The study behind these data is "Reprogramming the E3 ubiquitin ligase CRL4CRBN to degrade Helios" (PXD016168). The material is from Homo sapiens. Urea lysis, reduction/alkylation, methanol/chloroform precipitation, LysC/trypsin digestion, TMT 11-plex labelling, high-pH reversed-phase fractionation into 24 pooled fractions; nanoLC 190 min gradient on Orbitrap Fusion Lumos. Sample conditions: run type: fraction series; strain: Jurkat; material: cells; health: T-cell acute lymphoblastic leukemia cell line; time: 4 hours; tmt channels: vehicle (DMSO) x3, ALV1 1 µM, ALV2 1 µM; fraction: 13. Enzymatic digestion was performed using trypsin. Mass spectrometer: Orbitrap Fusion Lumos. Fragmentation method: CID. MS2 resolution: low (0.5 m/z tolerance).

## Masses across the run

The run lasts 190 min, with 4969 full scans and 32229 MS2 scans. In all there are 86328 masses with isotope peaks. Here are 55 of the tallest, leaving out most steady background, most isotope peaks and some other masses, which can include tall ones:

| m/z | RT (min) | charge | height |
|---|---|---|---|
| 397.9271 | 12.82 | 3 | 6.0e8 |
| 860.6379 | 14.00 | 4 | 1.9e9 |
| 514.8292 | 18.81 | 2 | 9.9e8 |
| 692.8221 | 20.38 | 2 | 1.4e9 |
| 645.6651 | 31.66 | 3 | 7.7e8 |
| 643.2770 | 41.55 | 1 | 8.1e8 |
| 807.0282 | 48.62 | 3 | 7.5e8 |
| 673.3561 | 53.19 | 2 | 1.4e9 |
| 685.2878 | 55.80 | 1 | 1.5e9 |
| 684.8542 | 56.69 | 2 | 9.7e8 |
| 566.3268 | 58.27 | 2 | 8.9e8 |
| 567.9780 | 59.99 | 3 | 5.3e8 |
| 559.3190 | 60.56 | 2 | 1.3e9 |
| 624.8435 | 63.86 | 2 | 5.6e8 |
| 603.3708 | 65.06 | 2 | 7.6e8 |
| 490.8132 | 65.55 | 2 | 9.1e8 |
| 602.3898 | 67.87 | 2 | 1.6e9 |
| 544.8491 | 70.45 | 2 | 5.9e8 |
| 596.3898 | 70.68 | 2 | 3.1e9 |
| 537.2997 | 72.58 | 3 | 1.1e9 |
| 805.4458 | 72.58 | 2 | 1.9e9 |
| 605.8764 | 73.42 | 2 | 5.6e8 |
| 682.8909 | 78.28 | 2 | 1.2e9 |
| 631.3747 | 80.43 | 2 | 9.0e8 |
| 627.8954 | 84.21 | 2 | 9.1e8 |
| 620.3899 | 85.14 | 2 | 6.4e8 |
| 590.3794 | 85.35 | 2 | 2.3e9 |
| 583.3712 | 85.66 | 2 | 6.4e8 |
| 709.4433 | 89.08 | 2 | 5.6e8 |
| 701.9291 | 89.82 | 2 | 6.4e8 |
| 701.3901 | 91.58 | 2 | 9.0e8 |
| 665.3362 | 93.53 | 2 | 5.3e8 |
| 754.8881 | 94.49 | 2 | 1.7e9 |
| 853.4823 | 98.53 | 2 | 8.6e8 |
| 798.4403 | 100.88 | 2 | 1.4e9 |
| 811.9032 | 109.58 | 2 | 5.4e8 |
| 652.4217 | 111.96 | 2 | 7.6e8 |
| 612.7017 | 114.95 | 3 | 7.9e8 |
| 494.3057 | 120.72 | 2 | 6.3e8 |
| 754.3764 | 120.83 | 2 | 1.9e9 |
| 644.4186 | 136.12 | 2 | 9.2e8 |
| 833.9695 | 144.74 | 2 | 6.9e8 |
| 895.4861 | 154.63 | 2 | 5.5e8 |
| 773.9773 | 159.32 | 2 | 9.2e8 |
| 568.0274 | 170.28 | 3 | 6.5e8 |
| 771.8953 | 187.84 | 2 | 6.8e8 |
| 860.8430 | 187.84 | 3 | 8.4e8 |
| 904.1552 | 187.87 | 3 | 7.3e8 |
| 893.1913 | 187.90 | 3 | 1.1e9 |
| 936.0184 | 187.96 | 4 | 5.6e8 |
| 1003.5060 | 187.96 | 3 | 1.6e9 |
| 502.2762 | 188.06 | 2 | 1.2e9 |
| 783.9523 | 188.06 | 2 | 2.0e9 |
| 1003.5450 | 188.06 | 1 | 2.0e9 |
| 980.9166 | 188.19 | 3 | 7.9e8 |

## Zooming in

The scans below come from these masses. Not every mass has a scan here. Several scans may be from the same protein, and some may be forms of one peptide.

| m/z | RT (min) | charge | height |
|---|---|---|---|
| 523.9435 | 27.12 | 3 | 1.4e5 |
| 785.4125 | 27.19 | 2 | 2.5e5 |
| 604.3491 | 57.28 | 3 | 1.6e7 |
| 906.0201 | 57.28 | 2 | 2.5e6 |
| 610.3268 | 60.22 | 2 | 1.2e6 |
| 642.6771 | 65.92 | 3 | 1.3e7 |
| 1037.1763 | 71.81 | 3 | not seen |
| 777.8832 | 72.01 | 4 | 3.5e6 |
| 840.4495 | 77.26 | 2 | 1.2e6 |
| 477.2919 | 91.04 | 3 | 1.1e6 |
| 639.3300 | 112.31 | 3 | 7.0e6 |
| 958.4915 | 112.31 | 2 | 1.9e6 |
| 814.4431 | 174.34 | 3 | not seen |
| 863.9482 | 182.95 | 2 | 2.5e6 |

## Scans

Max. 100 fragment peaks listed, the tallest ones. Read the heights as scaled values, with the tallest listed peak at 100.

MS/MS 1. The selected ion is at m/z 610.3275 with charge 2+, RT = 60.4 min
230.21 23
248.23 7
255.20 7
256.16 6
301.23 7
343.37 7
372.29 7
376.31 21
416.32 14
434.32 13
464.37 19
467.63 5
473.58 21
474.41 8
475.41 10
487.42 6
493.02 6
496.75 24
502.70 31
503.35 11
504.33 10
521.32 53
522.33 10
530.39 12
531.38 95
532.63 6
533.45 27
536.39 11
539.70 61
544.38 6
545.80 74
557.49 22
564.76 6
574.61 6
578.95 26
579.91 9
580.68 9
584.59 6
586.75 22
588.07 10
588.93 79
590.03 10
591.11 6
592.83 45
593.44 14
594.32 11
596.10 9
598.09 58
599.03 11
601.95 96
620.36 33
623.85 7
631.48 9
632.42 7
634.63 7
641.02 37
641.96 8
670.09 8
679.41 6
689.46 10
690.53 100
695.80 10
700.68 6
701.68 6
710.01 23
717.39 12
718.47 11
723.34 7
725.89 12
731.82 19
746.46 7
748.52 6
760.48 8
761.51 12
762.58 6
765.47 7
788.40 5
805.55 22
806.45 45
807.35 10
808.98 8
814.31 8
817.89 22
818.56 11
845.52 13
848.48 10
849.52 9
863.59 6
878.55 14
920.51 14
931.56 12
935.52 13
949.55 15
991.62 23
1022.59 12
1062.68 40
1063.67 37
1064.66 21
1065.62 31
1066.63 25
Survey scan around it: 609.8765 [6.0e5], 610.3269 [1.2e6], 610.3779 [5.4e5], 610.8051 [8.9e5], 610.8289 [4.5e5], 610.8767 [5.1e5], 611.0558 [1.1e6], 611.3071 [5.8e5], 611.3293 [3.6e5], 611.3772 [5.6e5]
Best hit: (+229.16)-AAMWASTPR
Probability: 90%
From: Ribonucleoprotein PTB-binding 1 (RAVER1, Q8IY67)
Fragment assignments:
531.38 y_5
717.39 y_6
503.35 b_3
848.48 y_7
689.46 b_4
475.41 a_3
760.48 b_5
301.23 b_1
255.20 y_2-NH3
372.29 b_2

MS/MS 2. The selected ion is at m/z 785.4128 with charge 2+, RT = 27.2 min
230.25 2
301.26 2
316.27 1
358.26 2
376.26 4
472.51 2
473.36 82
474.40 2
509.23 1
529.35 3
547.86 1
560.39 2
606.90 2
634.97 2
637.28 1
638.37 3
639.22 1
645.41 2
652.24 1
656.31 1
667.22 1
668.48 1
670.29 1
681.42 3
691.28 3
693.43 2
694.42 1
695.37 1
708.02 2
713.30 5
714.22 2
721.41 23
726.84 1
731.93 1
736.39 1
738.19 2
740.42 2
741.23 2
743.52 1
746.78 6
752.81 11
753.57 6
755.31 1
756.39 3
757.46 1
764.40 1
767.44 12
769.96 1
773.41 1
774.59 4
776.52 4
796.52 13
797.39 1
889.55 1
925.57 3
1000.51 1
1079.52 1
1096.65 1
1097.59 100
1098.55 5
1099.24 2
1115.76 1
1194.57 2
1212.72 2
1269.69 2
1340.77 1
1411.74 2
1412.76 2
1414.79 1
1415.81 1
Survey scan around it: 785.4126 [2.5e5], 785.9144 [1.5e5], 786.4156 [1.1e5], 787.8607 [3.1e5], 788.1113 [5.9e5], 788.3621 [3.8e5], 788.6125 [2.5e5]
Best hit: (+229.16)-AGPPEDEGDPK(+229.16)
Probability: 99%
From: Proline-rich protein 12 (PRR12, Q9ULL5)
Fragment assignments:
1097.59 b_9
473.36 y_2
796.52 b_6
776.52 p-H2O^2
774.59 y_5
376.26 y_1
756.39 y_5-H2O
925.57 b_7
681.42 b_5
1212.72 y_9
645.41 y_4
301.26 b_1
606.90 y_9^2
474.40 y_2 isotope
797.39 b_6 isotope

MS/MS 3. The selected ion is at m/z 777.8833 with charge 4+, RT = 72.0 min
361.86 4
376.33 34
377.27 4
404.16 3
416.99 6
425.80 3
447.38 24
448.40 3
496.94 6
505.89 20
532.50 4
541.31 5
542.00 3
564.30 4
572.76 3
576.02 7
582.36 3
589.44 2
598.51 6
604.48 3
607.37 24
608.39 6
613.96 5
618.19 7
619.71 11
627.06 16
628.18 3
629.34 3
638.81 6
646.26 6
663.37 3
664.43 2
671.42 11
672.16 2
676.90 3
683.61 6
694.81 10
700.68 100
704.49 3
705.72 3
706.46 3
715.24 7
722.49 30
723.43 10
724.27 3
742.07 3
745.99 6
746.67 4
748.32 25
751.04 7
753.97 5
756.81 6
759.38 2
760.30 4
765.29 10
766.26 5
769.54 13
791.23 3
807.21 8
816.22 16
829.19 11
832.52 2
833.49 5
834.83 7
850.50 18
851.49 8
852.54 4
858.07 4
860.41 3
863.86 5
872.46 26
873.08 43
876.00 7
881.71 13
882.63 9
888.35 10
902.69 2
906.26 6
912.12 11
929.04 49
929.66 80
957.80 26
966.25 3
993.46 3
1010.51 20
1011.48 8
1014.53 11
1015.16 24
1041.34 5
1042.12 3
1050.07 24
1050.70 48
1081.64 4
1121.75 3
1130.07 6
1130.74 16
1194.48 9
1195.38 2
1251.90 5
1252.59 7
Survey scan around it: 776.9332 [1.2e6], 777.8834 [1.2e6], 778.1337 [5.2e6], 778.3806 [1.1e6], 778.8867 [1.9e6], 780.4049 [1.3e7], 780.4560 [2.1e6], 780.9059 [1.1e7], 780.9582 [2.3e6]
Best hit: (+229.16)-QQSPDADRVDSTTLLGNAC(+57.02)QDC(+57.02)AK(+229.16)
Probability: 99%
From: Protein FAM118A (FAM118A, Q9NWS6)
Fragment assignments:
929.04 b_15^2
376.33 y_1
722.49 y_4
872.46 b_14^2
957.80 b_16^2
447.38 y_2
607.37 y_3
1050.07 b_18^2
1010.51 y_6
505.89 y_6^2
850.50 y_5
816.22 b_13^2
627.06 y_9^2
1014.53 b_17^2
671.42 b_10^2
765.29 b_12^2
723.43 y_4 isotope
1194.48 b_20^2
1011.48 y_6 isotope
851.49 y_5 isotope
1252.59 y_9
1130.07 b_19^2
608.39 y_3 isotope
833.49 y_5-NH3
1081.64 y_7
377.27 y_1 isotope
448.40 y_2 isotope
993.46 y_6-NH3

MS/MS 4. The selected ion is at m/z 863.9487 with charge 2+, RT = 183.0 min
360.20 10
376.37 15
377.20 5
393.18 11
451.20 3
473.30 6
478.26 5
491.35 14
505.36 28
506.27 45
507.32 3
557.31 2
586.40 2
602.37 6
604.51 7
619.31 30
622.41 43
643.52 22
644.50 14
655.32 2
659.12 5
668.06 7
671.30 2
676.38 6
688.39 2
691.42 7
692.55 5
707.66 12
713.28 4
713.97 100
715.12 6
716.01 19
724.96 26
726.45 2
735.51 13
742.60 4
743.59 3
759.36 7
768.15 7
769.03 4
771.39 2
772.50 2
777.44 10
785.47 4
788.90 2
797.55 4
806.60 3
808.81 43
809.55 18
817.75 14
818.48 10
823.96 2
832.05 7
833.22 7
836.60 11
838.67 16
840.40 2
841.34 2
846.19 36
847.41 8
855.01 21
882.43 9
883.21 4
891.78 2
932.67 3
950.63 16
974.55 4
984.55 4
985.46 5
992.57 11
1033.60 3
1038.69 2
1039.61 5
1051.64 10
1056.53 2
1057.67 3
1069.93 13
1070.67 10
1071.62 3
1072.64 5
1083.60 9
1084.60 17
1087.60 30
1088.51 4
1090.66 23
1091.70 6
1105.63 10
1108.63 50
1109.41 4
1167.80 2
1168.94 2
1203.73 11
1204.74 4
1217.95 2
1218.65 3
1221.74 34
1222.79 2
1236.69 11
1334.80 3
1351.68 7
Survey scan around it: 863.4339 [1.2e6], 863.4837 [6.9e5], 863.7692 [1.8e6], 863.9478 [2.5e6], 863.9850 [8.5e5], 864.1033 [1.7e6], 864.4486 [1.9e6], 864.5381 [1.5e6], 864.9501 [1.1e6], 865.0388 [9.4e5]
Best hit: unidentified

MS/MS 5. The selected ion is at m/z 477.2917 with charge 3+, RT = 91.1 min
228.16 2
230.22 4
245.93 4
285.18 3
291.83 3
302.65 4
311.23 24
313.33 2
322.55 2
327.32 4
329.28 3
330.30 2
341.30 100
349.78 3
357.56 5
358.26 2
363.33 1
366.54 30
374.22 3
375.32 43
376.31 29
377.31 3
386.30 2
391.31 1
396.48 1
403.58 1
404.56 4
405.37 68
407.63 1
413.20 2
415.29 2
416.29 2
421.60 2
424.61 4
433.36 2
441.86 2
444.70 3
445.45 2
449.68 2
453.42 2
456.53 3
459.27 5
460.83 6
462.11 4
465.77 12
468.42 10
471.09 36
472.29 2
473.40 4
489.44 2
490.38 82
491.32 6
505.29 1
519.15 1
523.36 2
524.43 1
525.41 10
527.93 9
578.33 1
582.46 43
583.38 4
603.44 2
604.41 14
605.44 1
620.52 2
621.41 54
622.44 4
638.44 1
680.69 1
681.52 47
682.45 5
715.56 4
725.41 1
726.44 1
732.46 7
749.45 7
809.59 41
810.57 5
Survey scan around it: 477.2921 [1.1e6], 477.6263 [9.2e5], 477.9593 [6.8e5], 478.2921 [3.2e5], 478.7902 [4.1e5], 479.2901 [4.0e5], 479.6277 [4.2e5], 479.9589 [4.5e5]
Best hit: (+229.16)-VPVGVQMNK(+229.16)
Probability: 99%
From: Embigin (EMB, Q6PCB8)
Fragment assignments:
341.30 b_5^2
490.38 y_2
405.37 b_6^2
621.41 y_3
681.52 b_5
582.46 b_4
375.32 y_4^2
809.59 b_6
471.09 b_7^2
376.31 y_1
311.23 y_3^2
604.41 y_3-NH3
525.41 b_3
527.93 b_8^2
749.45 y_4
491.32 y_2 isotope
810.57 b_6 isotope
682.45 b_5 isotope
622.44 y_3 isotope
583.38 b_4 isotope
329.28 b_1
377.31 y_1 isotope
291.83 b_4^2
453.42 y_6^2
605.44 y_3-NH3 isotope

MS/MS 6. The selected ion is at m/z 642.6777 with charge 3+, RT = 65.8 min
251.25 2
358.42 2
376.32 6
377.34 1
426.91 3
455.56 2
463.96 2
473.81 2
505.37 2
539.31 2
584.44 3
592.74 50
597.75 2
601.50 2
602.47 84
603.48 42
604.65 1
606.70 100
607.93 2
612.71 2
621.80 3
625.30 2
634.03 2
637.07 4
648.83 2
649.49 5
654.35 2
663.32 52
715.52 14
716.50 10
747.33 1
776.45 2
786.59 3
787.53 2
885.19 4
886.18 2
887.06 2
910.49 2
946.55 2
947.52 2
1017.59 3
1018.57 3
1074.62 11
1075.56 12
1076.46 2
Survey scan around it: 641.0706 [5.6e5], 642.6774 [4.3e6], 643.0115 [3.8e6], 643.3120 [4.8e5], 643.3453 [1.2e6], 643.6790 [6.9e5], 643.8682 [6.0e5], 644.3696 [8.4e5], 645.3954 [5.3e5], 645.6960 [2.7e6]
Best hit: (+229.16)-ENELAC(+57.02)AGHLPEK(+229.16)
Probability: 99%
From: KATNB1-like protein 1 (KATNBL1, Q9H079)
Fragment assignments:
606.70 y_9^2 or b_9^2
602.47 y_3
663.32 y_10^2 or b_10^2
603.48 y_3 isotope
715.52 y_4 or b_4
1074.62 b_8
376.32 y_1
637.07 p-H2O^3
1017.59 b_7
426.91 y_5^2
786.59 b_5
946.55 b_6
947.52 b_6 isotope
377.34 y_1 isotope

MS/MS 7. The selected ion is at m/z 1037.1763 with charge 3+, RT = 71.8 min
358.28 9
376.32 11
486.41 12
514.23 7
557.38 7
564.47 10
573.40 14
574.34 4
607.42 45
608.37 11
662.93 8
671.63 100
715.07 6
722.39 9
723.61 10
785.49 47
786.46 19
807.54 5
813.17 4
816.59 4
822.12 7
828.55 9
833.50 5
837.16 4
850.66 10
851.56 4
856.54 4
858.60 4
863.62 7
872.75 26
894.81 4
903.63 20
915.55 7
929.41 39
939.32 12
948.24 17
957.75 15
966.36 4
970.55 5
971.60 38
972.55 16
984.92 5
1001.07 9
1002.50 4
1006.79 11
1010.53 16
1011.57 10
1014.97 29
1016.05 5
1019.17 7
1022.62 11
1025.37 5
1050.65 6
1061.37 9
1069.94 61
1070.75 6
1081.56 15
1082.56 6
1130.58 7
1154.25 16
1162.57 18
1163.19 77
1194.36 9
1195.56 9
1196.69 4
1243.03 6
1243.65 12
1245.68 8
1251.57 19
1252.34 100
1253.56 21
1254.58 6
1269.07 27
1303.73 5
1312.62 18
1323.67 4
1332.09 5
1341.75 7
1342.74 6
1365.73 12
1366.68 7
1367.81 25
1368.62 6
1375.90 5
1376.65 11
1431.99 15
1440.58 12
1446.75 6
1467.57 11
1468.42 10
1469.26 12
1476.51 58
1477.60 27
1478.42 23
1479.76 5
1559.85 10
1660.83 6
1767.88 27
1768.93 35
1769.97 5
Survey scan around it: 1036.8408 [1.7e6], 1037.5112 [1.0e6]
Compared with scan 3, the neutral mass is about 1.00 Da heavier. The peaks in common include that scan's b_15^2, b_16^2, b_17^2, y_1, y_3, y_4, y_6 and y_7.
Best hit: (+229.16)-QQSPDADRVDSTTLLGN(+0.98)AC(+57.02)QDC(+57.02)AK(+229.16)
Probability: 80%
Lower-ranked matches: (+229.16)-QQSPDADRVDSTTLLGNAC(+57.02)QDC(+57.02)AK(+229.16) at M+1 (prob. 10%)
From: Protein FAM118A (FAM118A, Q9NWS6)
Fragment assignments (top candidate):
1252.34 b_21^2
671.63 b_10^2
1163.19 y_19^2
1069.94 y_17^2
785.49 b_5
607.42 y_3
929.41 b_15^2
971.60 b_7
1768.93 y_14
1014.97 b_17^2
1269.07 y_21^2
872.75 b_14^2
1367.81 b_23^2 or y_23-H2O^2
786.46 b_5 isotope
1312.62 y_22^2
1010.53 y_6
972.55 b_7 isotope
1154.25 y_19-H2O^2
1081.56 y_7
957.75 b_16^2
573.40 b_3
486.41 b_2
376.32 y_1
608.37 y_3 isotope
1376.65 y_23^2
564.47 b_8^2
1011.57 y_6 isotope
722.39 y_4
358.28 b_1
828.55 a_6
1341.75 b_10
1130.58 b_19^2
863.62 b_14-H2O^2
1050.65 b_18^2
1342.74 b_10 isotope
1082.56 y_7 isotope
715.07 b_11^2
1332.09 b_22^2
1479.76 y_11
1769.97 y_14 isotope
833.50 y_5-NH3
1303.73 y_22-H2O^2
856.54 b_6
574.34 b_3 isotope

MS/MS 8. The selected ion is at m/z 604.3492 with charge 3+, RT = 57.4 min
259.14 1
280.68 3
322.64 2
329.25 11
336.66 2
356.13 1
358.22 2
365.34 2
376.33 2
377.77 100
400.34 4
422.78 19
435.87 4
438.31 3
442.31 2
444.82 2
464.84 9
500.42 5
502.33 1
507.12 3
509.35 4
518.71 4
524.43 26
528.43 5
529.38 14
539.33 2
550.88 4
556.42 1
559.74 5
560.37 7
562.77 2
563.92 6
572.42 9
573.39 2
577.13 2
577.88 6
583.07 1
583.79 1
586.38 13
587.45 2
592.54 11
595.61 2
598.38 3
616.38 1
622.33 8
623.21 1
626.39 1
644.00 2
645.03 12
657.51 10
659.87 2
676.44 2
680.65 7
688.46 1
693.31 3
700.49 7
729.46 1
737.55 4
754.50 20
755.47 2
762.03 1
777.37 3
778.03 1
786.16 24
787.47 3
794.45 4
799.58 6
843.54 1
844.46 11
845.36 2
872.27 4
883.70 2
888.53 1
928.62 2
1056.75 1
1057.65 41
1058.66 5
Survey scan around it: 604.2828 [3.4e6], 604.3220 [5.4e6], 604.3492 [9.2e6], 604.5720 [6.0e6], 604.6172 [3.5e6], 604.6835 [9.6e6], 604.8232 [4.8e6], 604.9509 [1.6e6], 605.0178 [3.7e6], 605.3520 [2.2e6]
Best hit: (+229.16)-QSGVVVEEPPPSK(+229.16)
Probability: 99%
From: Cyclin-dependent kinase 12 (CDK12, Q9NYV4)
Fragment assignments:
377.77 y_5^2
1057.65 b_8
754.50 y_5
529.38 b_8^2
329.25 y_4^2
657.51 y_4
464.84 b_7^2
560.37 y_3
700.49 b_5
577.88 b_9^2
799.58 b_6
1058.66 b_8 isotope
737.55 y_5-NH3
400.34 b_6^2
358.22 b_1
928.62 b_7
376.33 y_1
442.31 y_6^2
755.47 y_5 isotope

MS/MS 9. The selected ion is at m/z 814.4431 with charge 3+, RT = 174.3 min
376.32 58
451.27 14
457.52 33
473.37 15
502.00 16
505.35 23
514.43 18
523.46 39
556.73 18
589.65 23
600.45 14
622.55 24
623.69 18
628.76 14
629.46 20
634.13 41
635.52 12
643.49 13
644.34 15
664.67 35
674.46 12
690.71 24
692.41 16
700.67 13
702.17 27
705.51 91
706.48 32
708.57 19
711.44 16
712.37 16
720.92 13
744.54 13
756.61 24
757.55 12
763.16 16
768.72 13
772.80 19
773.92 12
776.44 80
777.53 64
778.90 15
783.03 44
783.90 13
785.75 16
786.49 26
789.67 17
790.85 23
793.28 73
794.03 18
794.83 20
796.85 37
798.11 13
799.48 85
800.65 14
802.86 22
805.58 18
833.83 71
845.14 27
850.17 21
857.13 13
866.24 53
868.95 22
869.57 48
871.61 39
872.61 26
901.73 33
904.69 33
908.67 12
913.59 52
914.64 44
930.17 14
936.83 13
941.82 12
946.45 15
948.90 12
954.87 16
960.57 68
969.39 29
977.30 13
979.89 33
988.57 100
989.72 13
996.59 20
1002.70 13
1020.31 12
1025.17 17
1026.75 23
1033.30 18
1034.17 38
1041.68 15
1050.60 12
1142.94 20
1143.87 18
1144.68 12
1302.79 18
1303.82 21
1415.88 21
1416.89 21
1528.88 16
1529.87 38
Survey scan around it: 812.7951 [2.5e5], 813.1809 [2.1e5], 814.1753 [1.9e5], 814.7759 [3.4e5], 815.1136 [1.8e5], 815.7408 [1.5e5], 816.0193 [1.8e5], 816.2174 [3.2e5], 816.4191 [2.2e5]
Best hit: (+229.16)-LQATLDMQS(+27.99)GIIHAAEEK(+229.16)
Probability: 85%
Lower-ranked matches: another sequence or form (prob. 15%)
From: 26S proteasome non-ATPase regulatory subunit 11 (PSMD11, O00231)
Fragment assignments:
705.51 y_4
776.44 y_5
833.83 b_13^2
376.32 y_1
913.59 y_6
634.13 y_15^3
871.61 b_6
457.52 y_6^2
904.69 b_15^2
706.48 y_4 isotope
969.39 b_16^2
872.61 b_6 isotope
756.61 b_5
1026.75 y_7
505.35 y_2
868.95 b_14^2
1416.89 b_11 isotope
1415.88 b_11
708.57 b_11^2
1302.79 b_10
514.43 a_3
1528.88 b_12
643.49 b_4
1002.70 b_7
757.55 b_5 isotope

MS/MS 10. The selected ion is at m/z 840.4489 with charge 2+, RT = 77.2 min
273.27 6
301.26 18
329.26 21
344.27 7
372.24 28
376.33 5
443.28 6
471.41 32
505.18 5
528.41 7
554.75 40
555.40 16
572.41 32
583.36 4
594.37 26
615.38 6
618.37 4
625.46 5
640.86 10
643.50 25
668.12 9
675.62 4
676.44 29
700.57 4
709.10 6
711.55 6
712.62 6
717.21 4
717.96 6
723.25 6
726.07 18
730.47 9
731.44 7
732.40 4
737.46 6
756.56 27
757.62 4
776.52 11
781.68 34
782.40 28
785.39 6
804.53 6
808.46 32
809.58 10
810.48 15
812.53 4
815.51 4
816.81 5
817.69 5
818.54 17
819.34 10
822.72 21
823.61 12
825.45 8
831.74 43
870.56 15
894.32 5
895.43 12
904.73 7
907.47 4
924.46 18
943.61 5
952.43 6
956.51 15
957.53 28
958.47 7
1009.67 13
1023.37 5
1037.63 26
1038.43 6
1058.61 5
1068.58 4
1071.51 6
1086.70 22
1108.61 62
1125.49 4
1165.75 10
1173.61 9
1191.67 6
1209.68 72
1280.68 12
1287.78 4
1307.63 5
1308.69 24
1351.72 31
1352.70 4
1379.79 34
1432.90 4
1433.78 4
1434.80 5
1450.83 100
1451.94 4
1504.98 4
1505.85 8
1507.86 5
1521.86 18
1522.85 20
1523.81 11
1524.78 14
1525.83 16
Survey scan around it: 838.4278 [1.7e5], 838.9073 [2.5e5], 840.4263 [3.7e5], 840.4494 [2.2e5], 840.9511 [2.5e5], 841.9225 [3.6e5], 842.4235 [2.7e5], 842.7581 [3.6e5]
Best hit: (+229.16)-AAVTALNSESNFAR
Probability: 99%
From: Citrate synthase, mitochondrial (CS, O75390)
Fragment assignments:
1209.68 y_11
1108.61 y_10
831.74 p-H2O^2
554.75 y_10^2
1379.79 y_13
572.41 b_4
471.41 b_3
372.24 b_2
957.53 b_8
756.56 b_6
594.37 y_5
1037.63 y_9
643.50 b_5
1308.69 y_12
1086.70 b_9
301.26 b_1
924.46 y_8
810.48 y_7
870.56 b_7
1173.61 b_10
1505.85 b_13
958.47 b_8 isotope
344.27 a_2
273.27 a_1
1038.43 y_9 isotope
1191.67 y_11-H2O
615.38 a_5
625.46 b_5-H2O
376.33 y_3-NH3
1434.80 b_12
907.47 y_8-NH3
1068.58 b_9-H2O
1287.78 b_11
757.62 b_6 isotope

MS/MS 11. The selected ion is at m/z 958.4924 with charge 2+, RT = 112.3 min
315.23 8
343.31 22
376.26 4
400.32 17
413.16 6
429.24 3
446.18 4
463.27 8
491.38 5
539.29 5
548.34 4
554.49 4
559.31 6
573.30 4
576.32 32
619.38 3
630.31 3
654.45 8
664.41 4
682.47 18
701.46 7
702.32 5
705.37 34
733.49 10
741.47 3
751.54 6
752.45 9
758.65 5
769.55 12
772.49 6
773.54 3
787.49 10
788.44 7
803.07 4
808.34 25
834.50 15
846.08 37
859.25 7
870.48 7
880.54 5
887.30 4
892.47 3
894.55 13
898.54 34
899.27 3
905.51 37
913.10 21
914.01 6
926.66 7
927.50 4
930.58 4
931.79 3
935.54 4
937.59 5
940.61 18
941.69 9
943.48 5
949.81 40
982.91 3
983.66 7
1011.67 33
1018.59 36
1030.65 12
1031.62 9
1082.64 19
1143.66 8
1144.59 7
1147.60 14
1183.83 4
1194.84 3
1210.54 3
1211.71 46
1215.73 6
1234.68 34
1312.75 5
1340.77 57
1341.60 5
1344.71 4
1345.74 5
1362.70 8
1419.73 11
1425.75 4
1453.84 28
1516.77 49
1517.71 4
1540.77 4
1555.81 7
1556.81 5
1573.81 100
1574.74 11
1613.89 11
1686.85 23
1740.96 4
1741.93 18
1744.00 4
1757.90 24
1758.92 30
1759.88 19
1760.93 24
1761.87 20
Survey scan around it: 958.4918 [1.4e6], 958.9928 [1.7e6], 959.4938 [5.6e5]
Best hit: (+229.16)-LGPGQSEIAEELC(+57.02)QR
Probability: 99%
From: Myomegalin (PDE4DIP, Q5VU43)
Fragment assignments:
1573.81 y_14
1340.77 b_11
1516.77 y_13
1211.71 b_10
949.81 p-H2O^2
905.51 y_7
1018.59 y_8
705.37 y_5
1234.68 y_10
898.54 b_7
1011.67 b_8
576.32 y_4
1453.84 b_12
343.31 b_1
1082.64 b_9
1741.93 b_14
682.47 b_5
400.32 b_2
834.50 y_6
1147.60 y_9
769.55 b_6
1613.89 b_13
1574.74 y_14 isotope
1419.73 y_12
787.49 y_14^2
752.45 b_6-NH3
654.45 a_5
463.27 y_3
1362.70 y_11
315.23 a_1
1555.81 y_14-H2O
983.66 a_8
559.31 y_4-NH3
751.54 b_6-H2O
1312.75 a_11
1345.74 y_11-NH3
880.54 b_7-H2O
1341.60 b_11 isotope
446.18 y_3-NH3
1344.71 y_11-H2O
554.49 b_4
664.41 b_5-H2O
1517.71 y_13 isotope
741.47 a_6

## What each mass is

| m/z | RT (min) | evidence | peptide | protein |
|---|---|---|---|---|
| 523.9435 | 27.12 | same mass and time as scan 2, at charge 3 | (+229.16)-AGPPEDEGDPK(+229.16) | PRR12 |
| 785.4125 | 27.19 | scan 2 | (+229.16)-AGPPEDEGDPK(+229.16) | PRR12 |
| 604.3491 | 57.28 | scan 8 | (+229.16)-QSGVVVEEPPPSK(+229.16) | CDK12 |
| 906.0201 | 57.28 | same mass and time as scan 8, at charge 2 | (+229.16)-QSGVVVEEPPPSK(+229.16) | CDK12 |
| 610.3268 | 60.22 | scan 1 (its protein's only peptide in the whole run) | (+229.16)-AAMWASTPR | RAVER1 (rests on one peptide) |
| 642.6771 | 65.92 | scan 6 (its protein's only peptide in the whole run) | (+229.16)-ENELAC(+57.02)AGHLPEK(+229.16) | KATNBL1 (rests on one peptide) |
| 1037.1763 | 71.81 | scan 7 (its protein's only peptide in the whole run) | (+229.16)-QQSPDADRVDSTTLLGN(+0.98)AC(+57.02)QDC(+57.02)AK(+229.16) (uncertain) | FAM118A (rests on one peptide) |
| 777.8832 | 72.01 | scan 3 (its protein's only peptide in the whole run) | (+229.16)-QQSPDADRVDSTTLLGNAC(+57.02)QDC(+57.02)AK(+229.16) | FAM118A (rests on one peptide) |
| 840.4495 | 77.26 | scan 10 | (+229.16)-AAVTALNSESNFAR | CS |
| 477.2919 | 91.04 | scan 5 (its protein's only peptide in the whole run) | (+229.16)-VPVGVQMNK(+229.16) | EMB (rests on one peptide) |
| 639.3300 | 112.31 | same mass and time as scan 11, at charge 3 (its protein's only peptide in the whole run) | (+229.16)-LGPGQSEIAEELC(+57.02)QR | PDE4DIP (rests on one peptide) |
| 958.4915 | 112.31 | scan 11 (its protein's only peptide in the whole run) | (+229.16)-LGPGQSEIAEELC(+57.02)QR | PDE4DIP (rests on one peptide) |
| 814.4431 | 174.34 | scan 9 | (+229.16)-LQATLDMQS(+27.99)GIIHAAEEK(+229.16) | PSMD11 |
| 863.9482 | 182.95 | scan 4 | no label | - |